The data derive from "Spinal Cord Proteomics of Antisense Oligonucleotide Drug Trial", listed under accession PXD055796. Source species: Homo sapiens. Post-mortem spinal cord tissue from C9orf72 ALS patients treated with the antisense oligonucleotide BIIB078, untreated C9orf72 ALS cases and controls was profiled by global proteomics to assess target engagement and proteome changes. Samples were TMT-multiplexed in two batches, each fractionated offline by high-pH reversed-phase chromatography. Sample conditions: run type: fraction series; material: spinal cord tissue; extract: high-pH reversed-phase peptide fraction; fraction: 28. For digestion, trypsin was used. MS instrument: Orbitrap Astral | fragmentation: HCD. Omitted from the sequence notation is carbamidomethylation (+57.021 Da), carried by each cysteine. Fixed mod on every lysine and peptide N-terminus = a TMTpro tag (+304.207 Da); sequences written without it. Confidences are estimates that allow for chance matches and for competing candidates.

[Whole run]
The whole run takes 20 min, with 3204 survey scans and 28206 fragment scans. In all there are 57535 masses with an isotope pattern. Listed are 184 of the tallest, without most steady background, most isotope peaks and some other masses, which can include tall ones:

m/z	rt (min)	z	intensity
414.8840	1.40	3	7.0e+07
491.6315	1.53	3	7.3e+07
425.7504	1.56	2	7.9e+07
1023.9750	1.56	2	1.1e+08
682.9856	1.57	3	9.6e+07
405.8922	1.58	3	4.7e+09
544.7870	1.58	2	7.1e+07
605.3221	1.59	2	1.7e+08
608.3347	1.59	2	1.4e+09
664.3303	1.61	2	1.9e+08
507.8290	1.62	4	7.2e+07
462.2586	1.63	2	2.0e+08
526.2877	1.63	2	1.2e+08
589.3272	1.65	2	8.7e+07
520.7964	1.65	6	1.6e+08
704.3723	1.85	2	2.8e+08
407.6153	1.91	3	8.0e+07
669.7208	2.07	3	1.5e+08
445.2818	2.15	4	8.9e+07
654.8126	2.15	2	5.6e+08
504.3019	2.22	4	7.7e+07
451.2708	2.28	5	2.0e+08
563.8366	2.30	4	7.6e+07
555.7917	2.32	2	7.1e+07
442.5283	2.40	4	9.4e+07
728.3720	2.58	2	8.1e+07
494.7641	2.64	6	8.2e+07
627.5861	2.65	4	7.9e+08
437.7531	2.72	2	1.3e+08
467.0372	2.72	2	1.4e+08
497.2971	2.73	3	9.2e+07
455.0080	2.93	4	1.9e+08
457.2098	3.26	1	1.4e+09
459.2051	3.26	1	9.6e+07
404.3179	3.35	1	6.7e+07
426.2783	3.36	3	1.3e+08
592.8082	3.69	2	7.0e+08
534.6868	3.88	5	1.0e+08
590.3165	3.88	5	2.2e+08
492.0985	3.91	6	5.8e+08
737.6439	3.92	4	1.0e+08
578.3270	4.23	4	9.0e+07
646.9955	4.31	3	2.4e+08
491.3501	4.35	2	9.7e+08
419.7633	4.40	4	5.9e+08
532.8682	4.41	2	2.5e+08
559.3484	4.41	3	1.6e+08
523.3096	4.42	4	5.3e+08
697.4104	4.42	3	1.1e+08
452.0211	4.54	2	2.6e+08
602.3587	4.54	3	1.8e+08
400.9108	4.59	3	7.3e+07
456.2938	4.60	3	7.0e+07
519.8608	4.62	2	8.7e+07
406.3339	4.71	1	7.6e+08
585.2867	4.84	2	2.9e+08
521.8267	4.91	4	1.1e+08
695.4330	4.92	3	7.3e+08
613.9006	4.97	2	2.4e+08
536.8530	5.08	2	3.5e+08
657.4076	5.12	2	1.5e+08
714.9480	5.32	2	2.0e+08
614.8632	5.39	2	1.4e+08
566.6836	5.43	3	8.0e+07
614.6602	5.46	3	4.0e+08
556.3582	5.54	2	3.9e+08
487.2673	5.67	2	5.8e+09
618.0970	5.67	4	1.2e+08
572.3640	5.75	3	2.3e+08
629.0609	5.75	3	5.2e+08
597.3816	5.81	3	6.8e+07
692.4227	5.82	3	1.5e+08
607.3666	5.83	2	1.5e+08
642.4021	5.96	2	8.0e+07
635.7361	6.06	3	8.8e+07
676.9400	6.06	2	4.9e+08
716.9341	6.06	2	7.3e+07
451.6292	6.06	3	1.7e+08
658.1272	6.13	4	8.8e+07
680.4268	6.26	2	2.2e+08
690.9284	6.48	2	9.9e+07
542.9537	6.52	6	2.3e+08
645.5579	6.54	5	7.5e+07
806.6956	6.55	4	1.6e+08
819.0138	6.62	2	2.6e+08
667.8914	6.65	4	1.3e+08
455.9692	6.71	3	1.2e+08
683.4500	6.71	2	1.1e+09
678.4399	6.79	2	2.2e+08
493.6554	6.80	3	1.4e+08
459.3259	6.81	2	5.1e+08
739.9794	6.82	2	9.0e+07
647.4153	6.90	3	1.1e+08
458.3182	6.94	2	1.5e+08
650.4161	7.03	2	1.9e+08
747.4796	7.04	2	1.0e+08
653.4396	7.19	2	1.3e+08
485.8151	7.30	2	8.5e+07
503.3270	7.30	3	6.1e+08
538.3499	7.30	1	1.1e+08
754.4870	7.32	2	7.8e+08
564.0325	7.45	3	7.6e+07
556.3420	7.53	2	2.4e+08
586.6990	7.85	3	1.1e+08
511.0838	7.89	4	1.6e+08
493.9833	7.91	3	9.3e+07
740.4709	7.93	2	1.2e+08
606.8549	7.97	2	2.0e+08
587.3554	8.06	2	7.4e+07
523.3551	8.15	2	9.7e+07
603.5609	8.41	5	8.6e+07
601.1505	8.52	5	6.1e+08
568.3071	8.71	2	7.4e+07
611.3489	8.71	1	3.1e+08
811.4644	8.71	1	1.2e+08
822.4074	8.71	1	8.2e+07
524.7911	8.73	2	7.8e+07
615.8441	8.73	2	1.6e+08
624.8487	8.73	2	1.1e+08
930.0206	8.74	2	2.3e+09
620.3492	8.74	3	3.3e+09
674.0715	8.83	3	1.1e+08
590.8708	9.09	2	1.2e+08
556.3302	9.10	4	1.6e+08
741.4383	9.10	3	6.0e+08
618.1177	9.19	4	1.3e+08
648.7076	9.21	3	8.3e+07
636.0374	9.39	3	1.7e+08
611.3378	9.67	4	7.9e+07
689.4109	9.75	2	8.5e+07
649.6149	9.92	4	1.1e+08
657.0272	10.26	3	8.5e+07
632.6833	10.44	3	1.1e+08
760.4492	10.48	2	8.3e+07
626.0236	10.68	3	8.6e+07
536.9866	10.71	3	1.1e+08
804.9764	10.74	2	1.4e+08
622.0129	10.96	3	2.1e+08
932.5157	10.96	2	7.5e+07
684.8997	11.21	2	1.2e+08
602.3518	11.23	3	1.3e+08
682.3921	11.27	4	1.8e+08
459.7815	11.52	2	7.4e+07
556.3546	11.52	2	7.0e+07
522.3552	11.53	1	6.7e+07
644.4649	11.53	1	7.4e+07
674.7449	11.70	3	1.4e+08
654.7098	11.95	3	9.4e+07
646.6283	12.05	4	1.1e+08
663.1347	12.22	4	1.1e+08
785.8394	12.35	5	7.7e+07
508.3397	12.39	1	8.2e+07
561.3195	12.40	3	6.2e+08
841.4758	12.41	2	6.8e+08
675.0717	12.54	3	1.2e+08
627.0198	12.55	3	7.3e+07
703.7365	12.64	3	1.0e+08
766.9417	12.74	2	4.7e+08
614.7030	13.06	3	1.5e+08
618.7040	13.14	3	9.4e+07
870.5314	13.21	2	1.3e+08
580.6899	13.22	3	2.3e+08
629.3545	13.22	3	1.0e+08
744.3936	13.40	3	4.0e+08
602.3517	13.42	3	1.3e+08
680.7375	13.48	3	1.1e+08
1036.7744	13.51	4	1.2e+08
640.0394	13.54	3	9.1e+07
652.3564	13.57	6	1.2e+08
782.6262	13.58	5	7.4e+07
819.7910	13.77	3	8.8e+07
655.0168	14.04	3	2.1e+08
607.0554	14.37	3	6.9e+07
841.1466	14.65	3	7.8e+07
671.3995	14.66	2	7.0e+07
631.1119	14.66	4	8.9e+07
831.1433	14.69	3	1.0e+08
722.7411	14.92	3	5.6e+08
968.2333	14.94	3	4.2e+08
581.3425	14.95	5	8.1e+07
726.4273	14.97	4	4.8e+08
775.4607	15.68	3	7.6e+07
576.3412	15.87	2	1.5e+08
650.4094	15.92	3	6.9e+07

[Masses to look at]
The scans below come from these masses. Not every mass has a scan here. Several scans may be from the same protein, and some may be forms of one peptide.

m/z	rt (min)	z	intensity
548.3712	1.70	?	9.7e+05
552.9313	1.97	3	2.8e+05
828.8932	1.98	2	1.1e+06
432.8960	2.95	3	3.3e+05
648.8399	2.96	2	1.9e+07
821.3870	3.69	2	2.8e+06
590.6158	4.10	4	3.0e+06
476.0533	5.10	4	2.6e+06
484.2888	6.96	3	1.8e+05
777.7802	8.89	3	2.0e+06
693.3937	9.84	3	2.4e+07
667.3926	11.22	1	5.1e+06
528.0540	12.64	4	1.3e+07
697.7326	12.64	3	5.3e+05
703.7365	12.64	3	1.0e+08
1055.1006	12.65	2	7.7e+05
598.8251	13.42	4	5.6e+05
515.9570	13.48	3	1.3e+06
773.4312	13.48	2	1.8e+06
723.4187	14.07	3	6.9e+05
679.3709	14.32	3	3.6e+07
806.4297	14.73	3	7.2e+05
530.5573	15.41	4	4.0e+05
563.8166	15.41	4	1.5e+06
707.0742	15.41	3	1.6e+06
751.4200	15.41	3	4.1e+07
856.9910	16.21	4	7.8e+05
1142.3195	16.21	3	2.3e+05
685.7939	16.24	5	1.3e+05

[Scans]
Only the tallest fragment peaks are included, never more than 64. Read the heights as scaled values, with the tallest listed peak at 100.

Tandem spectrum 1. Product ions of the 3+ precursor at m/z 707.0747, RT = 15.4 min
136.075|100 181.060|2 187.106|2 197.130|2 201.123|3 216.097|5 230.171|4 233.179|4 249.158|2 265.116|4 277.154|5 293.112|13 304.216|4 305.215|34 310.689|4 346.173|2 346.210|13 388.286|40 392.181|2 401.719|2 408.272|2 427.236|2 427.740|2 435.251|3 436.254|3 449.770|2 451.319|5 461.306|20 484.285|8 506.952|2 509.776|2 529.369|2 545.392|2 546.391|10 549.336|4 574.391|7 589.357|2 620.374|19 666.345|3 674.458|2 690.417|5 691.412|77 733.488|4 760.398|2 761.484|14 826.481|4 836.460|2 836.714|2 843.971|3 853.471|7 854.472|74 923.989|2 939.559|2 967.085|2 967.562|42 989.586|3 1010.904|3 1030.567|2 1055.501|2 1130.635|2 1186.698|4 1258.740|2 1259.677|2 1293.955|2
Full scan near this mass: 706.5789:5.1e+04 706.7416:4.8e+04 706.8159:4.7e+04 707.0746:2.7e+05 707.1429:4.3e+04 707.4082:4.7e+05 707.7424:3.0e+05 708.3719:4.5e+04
First choice: no reliable match

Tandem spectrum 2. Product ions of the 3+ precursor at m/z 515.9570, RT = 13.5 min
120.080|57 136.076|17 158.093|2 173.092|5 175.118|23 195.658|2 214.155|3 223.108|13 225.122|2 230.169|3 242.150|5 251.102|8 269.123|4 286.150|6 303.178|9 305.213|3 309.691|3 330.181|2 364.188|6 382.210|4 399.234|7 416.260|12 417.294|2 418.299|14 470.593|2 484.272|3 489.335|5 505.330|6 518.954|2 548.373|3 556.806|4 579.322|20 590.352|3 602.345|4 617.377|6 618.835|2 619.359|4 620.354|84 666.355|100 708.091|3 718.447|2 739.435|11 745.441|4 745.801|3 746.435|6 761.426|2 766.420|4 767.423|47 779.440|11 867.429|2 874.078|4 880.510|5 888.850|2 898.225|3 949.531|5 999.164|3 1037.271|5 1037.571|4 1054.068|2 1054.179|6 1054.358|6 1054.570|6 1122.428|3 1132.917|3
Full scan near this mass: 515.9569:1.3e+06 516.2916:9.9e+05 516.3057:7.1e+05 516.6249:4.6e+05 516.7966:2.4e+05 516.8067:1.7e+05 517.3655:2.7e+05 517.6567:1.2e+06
First choice: LSDFISYLQR, 99%
Labelled peaks: y1 = 175.118, y2 = 303.178, y3 = 416.260, y4 = 579.322, y5 = 666.355, y6 = 779.440, b1 = 418.299, b2 = 505.330, b3 = 620.354, b4 = 767.423, b5 = 880.510, y1-17 = 158.093, y2-17 = 286.150, y3-17 = 399.234, y6-18 = 761.426, b3-18 = 602.345, b6-18 = 949.531, a4 = 739.435, LQ-28 internal = 214.155, SY-28 internal = 223.108, LQ internal = 242.150, SY internal = 251.102, ISY internal = 364.188, F immonium = 120.080, Y immonium = 136.076, cleaved tag = 305.213

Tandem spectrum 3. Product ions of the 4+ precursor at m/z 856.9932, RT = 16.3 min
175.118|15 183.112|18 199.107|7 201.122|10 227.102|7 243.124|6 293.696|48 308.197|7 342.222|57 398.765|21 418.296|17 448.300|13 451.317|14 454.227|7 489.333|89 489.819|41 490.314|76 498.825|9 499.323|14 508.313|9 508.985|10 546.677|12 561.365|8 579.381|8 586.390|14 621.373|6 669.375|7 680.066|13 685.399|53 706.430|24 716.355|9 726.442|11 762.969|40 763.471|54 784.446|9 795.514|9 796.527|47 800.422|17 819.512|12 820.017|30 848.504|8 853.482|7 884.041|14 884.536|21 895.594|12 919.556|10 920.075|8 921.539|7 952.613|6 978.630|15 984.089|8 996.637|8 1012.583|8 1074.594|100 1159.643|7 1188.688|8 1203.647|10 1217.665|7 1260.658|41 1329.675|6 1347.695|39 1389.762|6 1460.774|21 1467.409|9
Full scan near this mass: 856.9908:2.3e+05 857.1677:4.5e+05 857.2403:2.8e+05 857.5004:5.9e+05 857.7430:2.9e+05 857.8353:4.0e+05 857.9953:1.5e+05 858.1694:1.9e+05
First choice: IGLVRPGTALELLEAQAATGFIVDPVSNLR, 90%
Labelled peaks: y1 = 175.118, y6 = 685.399, y7 = 800.422, y9 = 1012.583, y10 = 1159.643, b1 = 418.296, b7^2+ = 499.323, b11^2+ = 706.430, b12^2+ = 762.969, b13^2+ = 819.512, b14^2+ = 884.041, b15^2+ = 919.556, b7-18^2+ = 490.314, b12^2+ isotope = 763.471, b14^2+ isotope = 884.536
Looks chimeric with: LAPPLVTLLSGEPEVQYVALR (3+, m/z 857.17): b2 = 489.333, b3 = 586.390, y5 = 621.373, b5 = 796.527, b6 = 895.594, b7 = 996.637, y9 = 1074.594, y11 = 1260.658, y13 = 1460.774

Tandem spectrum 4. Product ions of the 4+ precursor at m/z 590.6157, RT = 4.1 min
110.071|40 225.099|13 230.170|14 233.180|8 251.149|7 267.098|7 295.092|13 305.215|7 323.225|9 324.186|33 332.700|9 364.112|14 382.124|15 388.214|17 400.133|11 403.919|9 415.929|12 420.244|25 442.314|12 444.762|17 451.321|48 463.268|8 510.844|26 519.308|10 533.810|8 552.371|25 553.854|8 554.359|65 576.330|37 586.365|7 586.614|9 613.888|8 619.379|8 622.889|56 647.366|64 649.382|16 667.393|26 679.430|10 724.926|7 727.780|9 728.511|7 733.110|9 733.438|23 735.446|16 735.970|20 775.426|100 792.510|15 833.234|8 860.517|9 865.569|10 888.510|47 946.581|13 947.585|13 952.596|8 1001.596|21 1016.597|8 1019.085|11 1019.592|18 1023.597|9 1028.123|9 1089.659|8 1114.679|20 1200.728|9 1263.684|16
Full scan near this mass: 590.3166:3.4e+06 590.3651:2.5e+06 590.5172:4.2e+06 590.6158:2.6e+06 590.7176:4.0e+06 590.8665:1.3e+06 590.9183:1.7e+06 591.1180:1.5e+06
First choice: DVGAQILLHSHKK picked at isotope +1, 99%
Labelled peaks: y1 = 451.321, y2^2+ = 442.314, y3^2+ = 510.844, y4^2+ = 554.359, y5^2+ = 622.889, y6^2+ = 679.430, y7^2+ = 735.970, y8^2+ = 792.510, b1 = 420.244, b2 = 519.308, b3 = 576.330, b4 = 647.366, b5 = 775.426, b6 = 888.510, b7 = 1001.596, b8 = 1114.679, y5-18^2+ = 613.888, a6 = 860.517, HS internal = 225.099, LH internal = 251.149, H immonium = 110.071, cleaved tag = 305.215

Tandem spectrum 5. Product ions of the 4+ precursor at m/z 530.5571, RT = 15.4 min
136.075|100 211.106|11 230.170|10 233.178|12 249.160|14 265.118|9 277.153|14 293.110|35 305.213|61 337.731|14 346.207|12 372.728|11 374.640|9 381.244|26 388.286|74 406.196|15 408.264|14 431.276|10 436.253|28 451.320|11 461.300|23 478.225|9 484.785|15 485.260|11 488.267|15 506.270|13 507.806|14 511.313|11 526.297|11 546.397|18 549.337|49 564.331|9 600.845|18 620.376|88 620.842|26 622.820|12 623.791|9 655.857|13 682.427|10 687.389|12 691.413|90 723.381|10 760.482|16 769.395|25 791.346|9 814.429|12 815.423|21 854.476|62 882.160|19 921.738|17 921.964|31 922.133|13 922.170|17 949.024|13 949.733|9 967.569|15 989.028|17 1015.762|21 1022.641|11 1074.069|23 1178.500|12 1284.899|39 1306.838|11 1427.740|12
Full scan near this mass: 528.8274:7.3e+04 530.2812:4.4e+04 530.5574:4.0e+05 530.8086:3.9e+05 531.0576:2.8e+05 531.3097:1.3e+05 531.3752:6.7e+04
First choice: not identified

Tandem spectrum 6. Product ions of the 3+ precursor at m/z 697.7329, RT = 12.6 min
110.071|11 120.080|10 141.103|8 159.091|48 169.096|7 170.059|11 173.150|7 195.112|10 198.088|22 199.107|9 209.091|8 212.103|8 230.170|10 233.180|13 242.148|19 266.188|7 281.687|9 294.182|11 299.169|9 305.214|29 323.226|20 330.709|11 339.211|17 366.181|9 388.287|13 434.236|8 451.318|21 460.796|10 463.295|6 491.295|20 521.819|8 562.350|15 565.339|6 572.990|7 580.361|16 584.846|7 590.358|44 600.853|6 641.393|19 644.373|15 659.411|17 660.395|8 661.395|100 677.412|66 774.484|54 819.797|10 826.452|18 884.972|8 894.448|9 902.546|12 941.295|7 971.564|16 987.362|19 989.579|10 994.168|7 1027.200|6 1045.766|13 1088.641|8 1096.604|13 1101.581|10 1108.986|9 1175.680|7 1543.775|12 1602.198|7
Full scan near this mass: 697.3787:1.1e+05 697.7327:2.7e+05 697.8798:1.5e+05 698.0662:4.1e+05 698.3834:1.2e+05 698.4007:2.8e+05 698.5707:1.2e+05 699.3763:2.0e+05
First choice: none found

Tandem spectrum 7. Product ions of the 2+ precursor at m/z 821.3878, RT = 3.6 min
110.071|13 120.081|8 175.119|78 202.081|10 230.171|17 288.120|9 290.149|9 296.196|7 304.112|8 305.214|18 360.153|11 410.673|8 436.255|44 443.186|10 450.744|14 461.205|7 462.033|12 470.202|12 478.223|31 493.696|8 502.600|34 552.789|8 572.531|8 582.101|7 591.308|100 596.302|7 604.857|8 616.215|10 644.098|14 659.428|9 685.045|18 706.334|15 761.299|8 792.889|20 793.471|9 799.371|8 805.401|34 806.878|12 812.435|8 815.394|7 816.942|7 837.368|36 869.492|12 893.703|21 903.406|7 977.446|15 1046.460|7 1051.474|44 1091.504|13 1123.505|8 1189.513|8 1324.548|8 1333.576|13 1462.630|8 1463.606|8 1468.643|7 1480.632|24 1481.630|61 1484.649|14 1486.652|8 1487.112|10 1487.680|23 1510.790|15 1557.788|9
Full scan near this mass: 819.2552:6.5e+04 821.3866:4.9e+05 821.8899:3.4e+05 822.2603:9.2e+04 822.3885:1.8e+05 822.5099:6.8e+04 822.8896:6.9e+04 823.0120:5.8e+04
First choice: MNN(+0.98)GDVDLTSDR, 60%; or MN(+0.98)NGDVDLTSDR, 35%
Labelled peaks (first sequence): y1 = 175.119, y2 = 290.149, y4 = 478.223, y5 = 591.308, y6 = 706.334, y7 = 805.401, y9 = 977.446, b1 = 436.255, b5 = 837.368, b7 = 1051.474, y3-17 = 360.153, y8-17 = 903.406, TSD internal = 304.112, cleaved tag = 305.214

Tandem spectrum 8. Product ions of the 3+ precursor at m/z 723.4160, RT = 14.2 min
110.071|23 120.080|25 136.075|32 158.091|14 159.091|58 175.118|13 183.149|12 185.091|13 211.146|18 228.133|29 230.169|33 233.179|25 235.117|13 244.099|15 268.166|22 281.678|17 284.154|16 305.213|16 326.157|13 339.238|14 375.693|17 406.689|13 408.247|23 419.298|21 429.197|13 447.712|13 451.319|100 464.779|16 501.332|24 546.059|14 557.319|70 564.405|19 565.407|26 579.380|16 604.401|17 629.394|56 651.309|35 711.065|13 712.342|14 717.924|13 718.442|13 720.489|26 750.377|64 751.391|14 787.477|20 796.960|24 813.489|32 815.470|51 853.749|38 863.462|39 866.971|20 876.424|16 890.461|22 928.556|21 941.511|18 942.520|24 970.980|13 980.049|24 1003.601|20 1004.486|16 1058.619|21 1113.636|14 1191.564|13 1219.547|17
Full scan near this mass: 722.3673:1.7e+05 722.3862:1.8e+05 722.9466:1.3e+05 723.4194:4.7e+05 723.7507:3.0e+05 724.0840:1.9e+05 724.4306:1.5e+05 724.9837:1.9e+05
First choice: PVAGWINALEAYQK, 99%
Labelled peaks: y1 = 451.319, y2 = 579.380, y5 = 942.520, b2 = 501.332, b4 = 629.394, b5 = 815.470, b6 = 928.556, b8 = 1113.636, y2-17^2+ = 281.678, a5 = 787.477, VAG internal = 228.133, Y immonium = 136.075, W immonium = 159.091, cleaved tag = 305.213

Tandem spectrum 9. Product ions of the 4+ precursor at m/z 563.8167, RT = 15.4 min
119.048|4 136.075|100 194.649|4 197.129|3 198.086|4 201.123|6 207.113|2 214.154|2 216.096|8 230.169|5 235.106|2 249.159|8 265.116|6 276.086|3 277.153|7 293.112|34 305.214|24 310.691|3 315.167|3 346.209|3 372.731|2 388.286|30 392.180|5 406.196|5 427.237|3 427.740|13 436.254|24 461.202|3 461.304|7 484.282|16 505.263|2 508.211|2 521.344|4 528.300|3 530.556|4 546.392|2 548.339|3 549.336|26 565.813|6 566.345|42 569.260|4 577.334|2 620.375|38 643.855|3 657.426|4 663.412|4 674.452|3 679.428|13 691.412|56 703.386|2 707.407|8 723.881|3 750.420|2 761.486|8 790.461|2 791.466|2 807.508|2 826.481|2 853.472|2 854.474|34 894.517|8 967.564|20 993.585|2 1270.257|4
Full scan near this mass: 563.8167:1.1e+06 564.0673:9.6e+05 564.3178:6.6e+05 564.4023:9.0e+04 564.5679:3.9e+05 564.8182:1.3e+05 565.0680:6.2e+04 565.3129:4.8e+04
First choice: MLAAYLYEVSQLKD, 99%
Labelled peaks: y2 = 566.345, y3 = 679.428, y5 = 894.517, y6 = 993.585, b1 = 436.254, b2 = 549.336, b3 = 620.375, b4 = 691.412, b5 = 854.474, b6 = 967.564, y2-18 = 548.339, y4-17 = 790.461, a2 = 521.344, a4 = 663.412, a5 = 826.481, SQ-18 internal = 198.086, AY-28 internal = 207.113, SQ internal = 216.096, AY internal = 235.106, YL-28 internal = 249.159, YE-28 internal = 265.116, YL internal = 277.153, YE internal = 293.112, VSQ internal = 315.167, YEV internal = 392.180, LYE internal = 406.196, LYEV internal = 505.263, LK internal = 546.392, YLYE internal = 569.260, QLK internal = 674.452, SQLK internal = 761.486, Y immonium = 136.075, cleaved tag = 305.214

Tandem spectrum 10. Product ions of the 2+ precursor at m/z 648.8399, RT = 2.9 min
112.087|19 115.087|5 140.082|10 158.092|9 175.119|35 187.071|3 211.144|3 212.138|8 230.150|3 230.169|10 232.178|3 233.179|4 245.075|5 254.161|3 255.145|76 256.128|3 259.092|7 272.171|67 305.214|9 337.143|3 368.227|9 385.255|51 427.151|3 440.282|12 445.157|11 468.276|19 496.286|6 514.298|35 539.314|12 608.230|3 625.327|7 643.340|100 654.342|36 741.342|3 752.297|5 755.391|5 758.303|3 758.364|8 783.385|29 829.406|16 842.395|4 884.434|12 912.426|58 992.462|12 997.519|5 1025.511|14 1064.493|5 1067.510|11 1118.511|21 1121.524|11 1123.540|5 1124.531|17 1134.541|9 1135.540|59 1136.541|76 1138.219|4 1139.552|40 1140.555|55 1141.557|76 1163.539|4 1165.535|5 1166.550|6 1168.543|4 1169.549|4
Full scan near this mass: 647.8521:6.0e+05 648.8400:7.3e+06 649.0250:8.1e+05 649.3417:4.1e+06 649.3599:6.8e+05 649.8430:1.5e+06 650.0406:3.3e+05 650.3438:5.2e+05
First choice: YADEEIPR, 99%
Labelled peaks: y1 = 175.119, y2 = 272.171, y3 = 385.255, y4 = 514.298, y5 = 643.340, y6 = 758.364, y7 = 829.406, b1 = 468.276, b2 = 539.314, b3 = 654.342, b4 = 783.385, b5 = 912.426, b6 = 1025.511, y1-17 = 158.092, y2-18 = 254.161, y2-17 = 255.145, y3-17 = 368.227, y4-18 = 496.286, y5-18 = 625.327, y6-17 = 741.342, a1 = 440.282, a4 = 755.391, a5 = 884.434, a6 = 997.519, AD internal = 187.071, IP internal = 211.144, DE internal = 245.075, EE internal = 259.092, ADEE internal = 445.157, R-17 immonium = 112.087, cleaved tag = 305.214

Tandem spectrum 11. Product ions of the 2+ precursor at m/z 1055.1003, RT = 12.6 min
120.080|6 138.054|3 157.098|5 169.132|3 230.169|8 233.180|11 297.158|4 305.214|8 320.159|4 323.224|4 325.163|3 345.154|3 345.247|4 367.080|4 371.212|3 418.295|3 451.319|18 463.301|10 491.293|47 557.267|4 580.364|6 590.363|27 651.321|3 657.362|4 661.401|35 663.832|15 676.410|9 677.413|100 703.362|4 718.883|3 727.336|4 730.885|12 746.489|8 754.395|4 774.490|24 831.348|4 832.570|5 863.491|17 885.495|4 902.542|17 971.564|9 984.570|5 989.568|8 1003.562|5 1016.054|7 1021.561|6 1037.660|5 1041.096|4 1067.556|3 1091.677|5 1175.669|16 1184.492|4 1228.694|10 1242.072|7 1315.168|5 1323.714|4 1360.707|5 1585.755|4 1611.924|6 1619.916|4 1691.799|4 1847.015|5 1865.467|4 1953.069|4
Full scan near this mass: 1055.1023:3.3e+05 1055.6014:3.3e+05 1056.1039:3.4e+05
First choice: WVAIQSVSAWPEK, 99%
Labelled peaks: y1 = 451.319, y2 = 580.364, y3 = 677.413, y4 = 863.491, y6 = 1021.561, b1 = 491.293, b2 = 590.363, b3 = 661.401, b4 = 774.490, b5 = 902.542, b6 = 989.568, b8 = 1175.669, y6-18 = 1003.562, b6-18 = 971.564, b9-18 = 1228.694, a1 = 463.301, a4 = 746.489, SAW internal = 345.154, cleaved tag = 305.214

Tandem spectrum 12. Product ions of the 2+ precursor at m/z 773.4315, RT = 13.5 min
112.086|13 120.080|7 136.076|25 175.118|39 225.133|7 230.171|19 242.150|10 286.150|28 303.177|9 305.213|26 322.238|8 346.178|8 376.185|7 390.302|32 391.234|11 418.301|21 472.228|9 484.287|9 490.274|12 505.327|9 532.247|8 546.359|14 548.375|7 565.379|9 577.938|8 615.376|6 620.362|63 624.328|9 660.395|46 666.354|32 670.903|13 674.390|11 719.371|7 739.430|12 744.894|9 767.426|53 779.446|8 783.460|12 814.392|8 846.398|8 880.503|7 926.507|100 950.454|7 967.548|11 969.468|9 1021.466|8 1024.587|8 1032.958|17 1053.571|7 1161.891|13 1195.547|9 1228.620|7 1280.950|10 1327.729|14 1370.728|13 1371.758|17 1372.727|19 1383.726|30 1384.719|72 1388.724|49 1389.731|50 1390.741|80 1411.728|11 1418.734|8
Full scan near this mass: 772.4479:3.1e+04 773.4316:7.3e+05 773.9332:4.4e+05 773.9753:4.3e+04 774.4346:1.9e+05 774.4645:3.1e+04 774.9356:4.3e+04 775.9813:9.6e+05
Same neutral mass as scan 2, at another charge and at about the same time. Recurring here: that scan's b2, b3, b4, b5, y1, y2, y5 and y6.
First choice: LSDFISYLQR, 99%
Labelled peaks: y1 = 175.118, y2 = 303.177, y5 = 666.354, y6 = 779.446, y7 = 926.507, b1 = 418.301, b2 = 505.327, b3 = 620.362, b4 = 767.426, b5 = 880.503, b6 = 967.548, b9 = 1371.758, y2-17 = 286.150, a1 = 390.302, a4 = 739.430, DFI internal = 376.185, R-17 immonium = 112.086, F immonium = 120.080, Y immonium = 136.076, cleaved tag = 305.213

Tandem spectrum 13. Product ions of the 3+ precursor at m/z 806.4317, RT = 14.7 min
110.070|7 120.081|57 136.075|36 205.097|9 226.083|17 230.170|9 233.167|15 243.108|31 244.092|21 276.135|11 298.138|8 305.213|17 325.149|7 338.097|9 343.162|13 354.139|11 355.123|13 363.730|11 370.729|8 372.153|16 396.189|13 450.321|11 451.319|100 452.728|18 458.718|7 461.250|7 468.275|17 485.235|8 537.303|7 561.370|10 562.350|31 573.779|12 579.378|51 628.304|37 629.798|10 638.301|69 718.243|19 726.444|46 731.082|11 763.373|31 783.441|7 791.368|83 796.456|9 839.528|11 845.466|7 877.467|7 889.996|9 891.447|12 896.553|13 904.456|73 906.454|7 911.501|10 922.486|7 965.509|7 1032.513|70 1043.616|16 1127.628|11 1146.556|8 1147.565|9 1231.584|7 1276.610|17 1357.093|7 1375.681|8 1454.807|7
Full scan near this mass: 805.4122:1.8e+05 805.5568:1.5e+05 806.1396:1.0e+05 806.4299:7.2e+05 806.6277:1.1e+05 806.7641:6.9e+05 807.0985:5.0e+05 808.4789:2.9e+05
First choice: YCYLQNEVFGLFQK, 99%
Labelled peaks: y1 = 451.319, y2 = 579.378, y3 = 726.444, y3^2+ = 363.730, y4 = 839.528, y5 = 896.553, y6 = 1043.616, b1 = 468.275, b2 = 628.304, b3 = 791.368, b4 = 904.456, b5 = 1032.513, b6 = 1146.556, y2-18 = 561.370, y2-17 = 562.350, a3 = 763.373, FG internal = 205.097, NE-18 internal = 226.083, QN internal = 243.108, NE internal = 244.092, FQ internal = 276.135, NEV-18 internal = 325.149, NEV internal = 343.162, QNE-18 internal = 354.139, QNE internal = 372.153, LQNE internal = 485.235, F immonium = 120.081, Y immonium = 136.075, cleaved tag = 305.213, b6 isotope = 1147.565

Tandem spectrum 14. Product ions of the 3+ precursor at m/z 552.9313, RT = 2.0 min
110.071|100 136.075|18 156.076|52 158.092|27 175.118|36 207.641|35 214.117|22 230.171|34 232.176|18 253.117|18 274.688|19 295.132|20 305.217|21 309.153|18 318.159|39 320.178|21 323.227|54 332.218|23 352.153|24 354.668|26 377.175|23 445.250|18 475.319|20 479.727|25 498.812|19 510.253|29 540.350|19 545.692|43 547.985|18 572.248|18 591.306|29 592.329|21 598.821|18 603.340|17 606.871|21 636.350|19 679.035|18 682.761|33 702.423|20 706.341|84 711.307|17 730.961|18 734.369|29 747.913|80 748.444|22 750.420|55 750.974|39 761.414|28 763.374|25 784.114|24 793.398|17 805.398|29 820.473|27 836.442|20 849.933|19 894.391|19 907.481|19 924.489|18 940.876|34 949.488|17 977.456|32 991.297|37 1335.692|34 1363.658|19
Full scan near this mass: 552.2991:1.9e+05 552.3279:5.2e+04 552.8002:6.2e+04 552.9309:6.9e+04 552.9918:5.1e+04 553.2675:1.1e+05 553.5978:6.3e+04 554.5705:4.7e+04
First choice: M(+15.99)NNGDVDLTSDR, 90%
Labelled peaks: y1 = 175.118, y3 = 377.175, y5 = 591.306, y7 = 805.398, y9 = 977.456, y1-17 = 158.092

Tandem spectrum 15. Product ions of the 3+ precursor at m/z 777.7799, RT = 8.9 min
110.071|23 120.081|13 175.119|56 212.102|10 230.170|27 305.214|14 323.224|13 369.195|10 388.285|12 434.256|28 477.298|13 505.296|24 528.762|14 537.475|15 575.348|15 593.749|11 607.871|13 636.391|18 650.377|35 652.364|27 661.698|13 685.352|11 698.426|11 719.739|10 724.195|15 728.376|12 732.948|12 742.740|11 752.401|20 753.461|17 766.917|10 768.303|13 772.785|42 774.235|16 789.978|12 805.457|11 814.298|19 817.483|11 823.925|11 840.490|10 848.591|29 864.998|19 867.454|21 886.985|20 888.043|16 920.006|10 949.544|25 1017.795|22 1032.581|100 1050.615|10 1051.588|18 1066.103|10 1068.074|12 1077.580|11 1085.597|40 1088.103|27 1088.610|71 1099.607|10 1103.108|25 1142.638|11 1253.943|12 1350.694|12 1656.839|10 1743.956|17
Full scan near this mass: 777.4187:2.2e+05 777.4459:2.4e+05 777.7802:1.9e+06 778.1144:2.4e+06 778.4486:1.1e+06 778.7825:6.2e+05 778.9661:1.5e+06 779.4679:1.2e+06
First choice: EAFTNKPNVFTVVTR, 99%
Labelled peaks: y1 = 175.119, y5 = 575.348, y9 = 1032.581, y10^2+ = 732.948, y11^2+ = 789.978, y12^2+ = 840.490, y14^2+ = 949.544, b1 = 434.256, b2 = 505.296, b3 = 652.364, b5 = 867.454, b6^2+ = 650.377, b9^2+ = 805.457, a2 = 477.298, F immonium = 120.081, cleaved tag = 305.214

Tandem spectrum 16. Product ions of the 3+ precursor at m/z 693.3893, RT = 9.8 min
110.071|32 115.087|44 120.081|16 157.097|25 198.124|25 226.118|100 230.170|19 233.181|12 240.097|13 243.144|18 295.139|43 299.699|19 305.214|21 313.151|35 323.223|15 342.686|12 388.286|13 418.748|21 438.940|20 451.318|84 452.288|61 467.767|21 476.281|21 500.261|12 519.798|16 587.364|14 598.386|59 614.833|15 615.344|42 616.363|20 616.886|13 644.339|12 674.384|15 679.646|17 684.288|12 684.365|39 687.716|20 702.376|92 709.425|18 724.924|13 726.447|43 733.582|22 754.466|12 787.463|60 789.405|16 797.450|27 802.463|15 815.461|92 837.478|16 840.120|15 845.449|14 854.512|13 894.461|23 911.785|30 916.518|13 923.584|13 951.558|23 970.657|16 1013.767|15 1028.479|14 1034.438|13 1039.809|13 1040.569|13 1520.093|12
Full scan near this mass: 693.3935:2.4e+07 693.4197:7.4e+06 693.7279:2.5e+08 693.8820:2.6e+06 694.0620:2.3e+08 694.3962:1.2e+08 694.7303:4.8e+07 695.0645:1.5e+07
First choice: FYSLPQSPQQFK, 99%
Labelled peaks: y1 = 451.318, y2 = 598.386, y2^2+ = 299.699, y3 = 726.447, y4 = 854.512, y5 = 951.558, y5^2+ = 476.281, y6^2+ = 519.798, b1 = 452.288, b2 = 615.344, b3 = 702.376, b4 = 815.461, b6 = 1040.569, y3-17 = 709.425, y4-17 = 837.478, y5-17^2+ = 467.767, b3-18 = 684.365, b4-18 = 797.450, a3 = 674.384, a4 = 787.463, p-17^3+ = 687.716, PQ-28 internal = 198.124, PQ internal = 226.118, PQS-18 internal = 295.139, PQS internal = 313.151, F immonium = 120.081, cleaved tag = 305.214

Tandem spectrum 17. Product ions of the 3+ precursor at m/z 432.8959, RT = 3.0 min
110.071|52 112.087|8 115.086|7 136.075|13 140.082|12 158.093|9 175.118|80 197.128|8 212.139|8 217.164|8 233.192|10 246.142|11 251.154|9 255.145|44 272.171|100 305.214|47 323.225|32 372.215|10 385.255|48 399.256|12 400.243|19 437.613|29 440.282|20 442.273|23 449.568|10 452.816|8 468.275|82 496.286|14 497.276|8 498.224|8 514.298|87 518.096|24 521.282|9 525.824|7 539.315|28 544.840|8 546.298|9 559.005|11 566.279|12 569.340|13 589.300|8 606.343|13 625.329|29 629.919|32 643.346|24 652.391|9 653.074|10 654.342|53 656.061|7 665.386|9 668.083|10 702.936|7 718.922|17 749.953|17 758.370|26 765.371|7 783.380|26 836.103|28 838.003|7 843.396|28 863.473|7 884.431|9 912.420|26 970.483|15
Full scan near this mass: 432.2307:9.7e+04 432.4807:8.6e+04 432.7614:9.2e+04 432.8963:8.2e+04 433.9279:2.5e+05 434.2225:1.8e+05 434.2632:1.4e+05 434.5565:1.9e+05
Same neutral mass as scan 10, in a different charge state and at about the same time. The peaks in common include that scan's b4, b5, y1, y2, y3, y4, y5 and y6.
First choice: YADEEIPR, 99%
Labelled peaks: y1 = 175.118, y2 = 272.171, y3 = 385.255, y4 = 514.298, y5 = 643.346, y6 = 758.370, b1 = 468.275, b2 = 539.315, b3 = 654.342, b4 = 783.380, b5 = 912.420, y1-17 = 158.093, y2-17 = 255.145, y4-18 = 496.286, y4-17 = 497.276, y5-18 = 625.329, b4-18 = 765.371, a1 = 440.282, a5 = 884.431, R-17 immonium = 112.087, Y immonium = 136.075, cleaved tag = 305.214

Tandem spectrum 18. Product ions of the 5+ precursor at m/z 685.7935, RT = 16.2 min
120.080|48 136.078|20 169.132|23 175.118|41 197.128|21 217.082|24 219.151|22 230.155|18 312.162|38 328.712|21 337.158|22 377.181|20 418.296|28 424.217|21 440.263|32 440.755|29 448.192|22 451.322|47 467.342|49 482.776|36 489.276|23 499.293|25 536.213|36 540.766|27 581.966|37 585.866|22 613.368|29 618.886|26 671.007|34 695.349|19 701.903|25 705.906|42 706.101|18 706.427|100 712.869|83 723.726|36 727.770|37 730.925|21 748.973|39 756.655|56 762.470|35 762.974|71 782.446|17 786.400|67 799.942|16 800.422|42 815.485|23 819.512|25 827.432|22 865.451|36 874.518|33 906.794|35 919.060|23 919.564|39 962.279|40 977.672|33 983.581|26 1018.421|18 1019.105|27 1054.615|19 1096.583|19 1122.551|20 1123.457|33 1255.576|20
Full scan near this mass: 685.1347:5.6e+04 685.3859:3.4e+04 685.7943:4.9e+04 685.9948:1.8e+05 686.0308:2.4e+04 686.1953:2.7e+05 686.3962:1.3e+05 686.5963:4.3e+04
The same neutral mass as scan 3, in a different charge state and at about the same time. Recurring here: scan 3's b1, b11^2+, b12^2+, b13^2+, y1 and y7.
First choice: IGLVRPGTALELLEAQAATGFIVDPVSNLR, 90%
Labelled peaks: y1 = 175.118, y4 = 489.276, y7 = 800.422, b1 = 418.296, b11^2+ = 706.427, b12^2+ = 762.974, b13^2+ = 819.512, b16^2+ = 983.581, b17^2+ = 1019.105, b18^2+ = 1054.615, ATGF internal = 377.181, F immonium = 120.080

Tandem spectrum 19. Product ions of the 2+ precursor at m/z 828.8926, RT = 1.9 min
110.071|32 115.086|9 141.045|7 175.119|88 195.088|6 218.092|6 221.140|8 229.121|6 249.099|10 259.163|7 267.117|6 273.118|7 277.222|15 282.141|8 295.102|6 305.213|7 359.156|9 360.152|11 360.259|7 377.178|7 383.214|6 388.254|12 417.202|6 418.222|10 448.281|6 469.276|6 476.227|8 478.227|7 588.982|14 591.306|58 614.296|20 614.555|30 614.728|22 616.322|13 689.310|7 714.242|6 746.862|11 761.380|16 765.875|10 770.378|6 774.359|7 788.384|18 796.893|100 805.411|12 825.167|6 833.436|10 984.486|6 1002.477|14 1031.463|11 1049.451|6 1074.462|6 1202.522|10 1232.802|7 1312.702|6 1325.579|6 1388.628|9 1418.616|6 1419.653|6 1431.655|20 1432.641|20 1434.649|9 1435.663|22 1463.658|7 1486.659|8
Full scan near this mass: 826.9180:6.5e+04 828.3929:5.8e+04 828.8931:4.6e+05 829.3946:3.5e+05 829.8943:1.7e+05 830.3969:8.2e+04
The same neutral mass as scan 14, at another charge and at about the same time. Shared peaks include scan 14's y1, y3, y5 and y7.
First choice: M(+15.99)NNGDVDLTSDR, 90%
Labelled peaks: y1 = 175.119, y3 = 377.178, y4 = 478.227, y5 = 591.306, y7 = 805.411, y2-17 = 273.118, y3-17 = 360.152, y6-17 = 689.310, y7-17 = 788.384, y10-17 = 1074.462, b7-64 = 1002.477, b7-17 = 1049.451, p-64^2+ = 796.893, cleaved tag = 305.213

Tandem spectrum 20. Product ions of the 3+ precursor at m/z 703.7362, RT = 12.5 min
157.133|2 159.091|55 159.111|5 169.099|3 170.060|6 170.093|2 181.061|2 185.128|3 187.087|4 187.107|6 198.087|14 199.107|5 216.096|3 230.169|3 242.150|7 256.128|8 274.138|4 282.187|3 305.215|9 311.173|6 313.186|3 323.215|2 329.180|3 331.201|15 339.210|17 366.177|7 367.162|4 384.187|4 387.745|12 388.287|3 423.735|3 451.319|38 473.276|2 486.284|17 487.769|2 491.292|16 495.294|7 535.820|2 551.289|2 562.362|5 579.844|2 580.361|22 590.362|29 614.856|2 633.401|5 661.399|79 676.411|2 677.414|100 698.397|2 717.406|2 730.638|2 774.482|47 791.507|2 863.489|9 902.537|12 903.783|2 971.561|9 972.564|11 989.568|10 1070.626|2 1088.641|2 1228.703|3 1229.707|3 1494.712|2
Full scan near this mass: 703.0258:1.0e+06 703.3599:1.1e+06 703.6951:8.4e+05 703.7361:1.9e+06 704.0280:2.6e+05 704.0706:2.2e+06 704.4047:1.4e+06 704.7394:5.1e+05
The same neutral mass as scan 11, in a different charge state and at about the same time. Recurring here: that scan's b3, b4, b5, b6, y1, y2, y3 and y4.
First choice: WVAIQSVSAWPEK, 99%
Labelled peaks: y1 = 451.319, y2 = 580.361, y3 = 677.414, y3^2+ = 339.210, y4 = 863.489, b1 = 491.292, b2 = 590.362, b3 = 661.399, b4 = 774.482, b5 = 902.537, b6 = 989.568, b7 = 1088.641, y4-17^2+ = 423.735, b6-18 = 971.561, b7-18 = 1070.626, b9-18 = 1228.703, a2 = 562.362, a3 = 633.401, AI-28 internal = 157.133, SV-28 internal = 159.111, SV-18 internal = 169.099, AI internal = 185.128, SV internal = 187.107, QS-18 internal = 198.087, QS internal = 216.096, IQ internal = 242.150, SVS-18 internal = 256.128, SVS internal = 274.138, IQS-18 internal = 311.173, AIQ internal = 313.186, IQS internal = 329.180, W immonium = 159.091, cleaved tag = 305.215, b9-18 isotope = 1229.707

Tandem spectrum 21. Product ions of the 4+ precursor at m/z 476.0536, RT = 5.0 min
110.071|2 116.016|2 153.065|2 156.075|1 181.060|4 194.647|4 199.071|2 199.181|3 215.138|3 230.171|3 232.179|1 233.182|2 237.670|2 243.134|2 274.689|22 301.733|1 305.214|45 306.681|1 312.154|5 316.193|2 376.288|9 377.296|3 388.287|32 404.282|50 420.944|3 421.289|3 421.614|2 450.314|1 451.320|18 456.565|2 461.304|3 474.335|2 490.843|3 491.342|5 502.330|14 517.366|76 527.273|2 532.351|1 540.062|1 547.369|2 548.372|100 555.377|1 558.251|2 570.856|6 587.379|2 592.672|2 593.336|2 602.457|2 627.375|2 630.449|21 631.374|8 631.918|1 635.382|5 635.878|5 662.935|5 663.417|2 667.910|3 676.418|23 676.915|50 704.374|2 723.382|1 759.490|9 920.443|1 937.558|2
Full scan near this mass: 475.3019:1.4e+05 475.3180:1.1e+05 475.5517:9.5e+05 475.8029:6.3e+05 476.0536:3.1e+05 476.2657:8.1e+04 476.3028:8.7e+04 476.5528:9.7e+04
First choice: VIIECKPK picked at isotope +2, 99%
Labelled peaks: y1 = 451.320, y2 = 548.372, y2^2+ = 274.689, y3^2+ = 490.843, y4^2+ = 570.856, y5^2+ = 635.382, b1 = 404.282, b2 = 517.366, b3 = 630.449, b4 = 759.490, b6^2+ = 676.418, b6-17^2+ = 667.910, a1 = 376.288, a3 = 602.457, IE-28 internal = 215.138, IE internal = 243.134, CK internal = 593.336, cleaved tag = 305.214, y3^2+ isotope = 491.342, y5^2+ isotope = 635.878, b6^2+ isotope = 676.915

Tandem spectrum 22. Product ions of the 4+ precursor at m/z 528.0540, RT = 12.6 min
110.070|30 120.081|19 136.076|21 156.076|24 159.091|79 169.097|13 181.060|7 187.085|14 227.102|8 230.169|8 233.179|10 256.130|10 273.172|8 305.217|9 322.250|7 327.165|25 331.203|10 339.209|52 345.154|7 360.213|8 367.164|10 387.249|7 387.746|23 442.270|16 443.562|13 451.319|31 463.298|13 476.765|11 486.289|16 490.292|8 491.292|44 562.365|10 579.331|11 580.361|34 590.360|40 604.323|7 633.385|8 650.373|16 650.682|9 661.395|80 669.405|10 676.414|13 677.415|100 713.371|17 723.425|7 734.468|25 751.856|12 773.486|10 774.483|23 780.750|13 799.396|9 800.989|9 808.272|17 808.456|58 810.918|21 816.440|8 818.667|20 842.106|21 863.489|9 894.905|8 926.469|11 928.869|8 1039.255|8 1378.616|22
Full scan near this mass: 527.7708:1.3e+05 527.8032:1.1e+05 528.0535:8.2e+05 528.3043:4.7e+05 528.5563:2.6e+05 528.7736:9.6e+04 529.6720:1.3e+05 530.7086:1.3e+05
Same neutral mass as scan 20, in a different charge state and at about the same time. Recurring here: that scan's b2, b3, b4, y1, y2, y3, y3^2+ and y4.
First choice: WVAIQSVSAWPEK, 99%
Labelled peaks: y1 = 451.319, y2 = 580.361, y3 = 677.415, y3^2+ = 339.209, y4 = 863.489, b1 = 491.292, b2 = 590.360, b3 = 661.395, b4 = 774.483, a1 = 463.298, a2 = 562.365, PE internal = 227.102, SAW internal = 345.154, W immonium = 159.091

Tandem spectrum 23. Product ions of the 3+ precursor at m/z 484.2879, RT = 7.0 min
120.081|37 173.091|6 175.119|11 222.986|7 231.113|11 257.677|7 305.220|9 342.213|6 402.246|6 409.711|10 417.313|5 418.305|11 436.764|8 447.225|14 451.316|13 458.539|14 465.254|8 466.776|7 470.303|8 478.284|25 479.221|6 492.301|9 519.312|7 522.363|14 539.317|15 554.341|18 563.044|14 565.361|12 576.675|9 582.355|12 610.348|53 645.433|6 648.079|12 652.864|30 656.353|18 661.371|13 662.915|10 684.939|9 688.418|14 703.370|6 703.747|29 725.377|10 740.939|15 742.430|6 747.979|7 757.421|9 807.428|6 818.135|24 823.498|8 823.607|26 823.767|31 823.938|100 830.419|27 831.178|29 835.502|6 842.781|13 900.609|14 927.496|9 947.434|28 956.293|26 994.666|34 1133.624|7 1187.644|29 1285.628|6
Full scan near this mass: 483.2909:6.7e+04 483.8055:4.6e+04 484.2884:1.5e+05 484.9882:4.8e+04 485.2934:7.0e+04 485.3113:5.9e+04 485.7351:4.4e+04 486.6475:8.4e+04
First choice: SFAFTAAK, 70%
Labelled peaks: y1 = 451.316, y2 = 522.363, b2 = 539.317, b3 = 610.348, b4 = 757.421, y5-18 = 823.498, a3 = 582.355, p-18^3+ = 478.284, F immonium = 120.081

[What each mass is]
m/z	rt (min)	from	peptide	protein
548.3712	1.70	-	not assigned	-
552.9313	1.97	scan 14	M(+15.99)NNGDVDLTSDR	CNTN1
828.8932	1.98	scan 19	M(+15.99)NNGDVDLTSDR	CNTN1
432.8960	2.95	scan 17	YADEEIPR	FLNB
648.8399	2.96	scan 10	YADEEIPR	FLNB
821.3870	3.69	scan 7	MNN(+0.98)GDVDLTSDR (site uncertain)	CNTN1
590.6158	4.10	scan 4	DVGAQILLHSHKK picked at isotope +1	CNDP2
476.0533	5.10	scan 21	VIIECKPK picked at isotope +2	CNTN1
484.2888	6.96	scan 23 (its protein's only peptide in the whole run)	SFAFTAAK (uncertain)	CTIF, if the peptide is right (rests on one peptide)
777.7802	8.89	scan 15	EAFTNKPNVFTVVTR	FLNB
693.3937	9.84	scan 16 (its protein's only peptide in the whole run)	FYSLPQSPQQFK	DARS2 (rests on one peptide)
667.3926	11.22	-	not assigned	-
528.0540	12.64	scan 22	WVAIQSVSAWPEK	CNDP2
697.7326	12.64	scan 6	not assigned	-
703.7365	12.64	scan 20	WVAIQSVSAWPEK	CNDP2
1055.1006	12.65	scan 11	WVAIQSVSAWPEK	CNDP2
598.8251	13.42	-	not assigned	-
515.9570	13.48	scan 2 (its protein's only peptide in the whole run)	LSDFISYLQR	PDIA3 (rests on one peptide)
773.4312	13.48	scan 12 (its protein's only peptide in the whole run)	LSDFISYLQR	PDIA3 (rests on one peptide)
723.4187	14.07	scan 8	PVAGWINALEAYQK	CNDP2
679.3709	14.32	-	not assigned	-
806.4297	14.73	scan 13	YCYLQNEVFGLFQK	DSP
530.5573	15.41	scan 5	not assigned	-
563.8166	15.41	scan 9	MLAAYLYEVSQLKD	CNDP2
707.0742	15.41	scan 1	not assigned	-
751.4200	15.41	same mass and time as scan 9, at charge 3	MLAAYLYEVSQLKD	CNDP2
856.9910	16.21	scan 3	IGLVRPGTALELLEAQAATGFIVDPVSNLR	DSP
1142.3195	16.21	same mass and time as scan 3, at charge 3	IGLVRPGTALELLEAQAATGFIVDPVSNLR	DSP
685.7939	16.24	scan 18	IGLVRPGTALELLEAQAATGFIVDPVSNLR	DSP

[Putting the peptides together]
- Scans 3, 13 and 18: 2 peptides of Desmoplakin (DSP, P15924). These scans cover residues 739-752 and 2280-2309 of its 2871 residues.
- Scans 4, 8, 9, 11, 20 and 22: 4 peptides of Cytosolic non-specific dipeptidase (CNDP2, Q96KP4). These scans cover residues 25-37, 136-149, 290-302 and 462-475 of its 475 residues.
- Scans 7, 14, 19 and 21: 2 peptides of Contactin-1 (CNTN1, Q12860). These scans cover residues 79-90 and 432-439 of its 1018 residues.
- Scans 10, 15 and 17: 2 peptides of Filamin-B (FLNB, O75369). These scans cover residues 1340-1354 and 1497-1504 of its 2602 residues.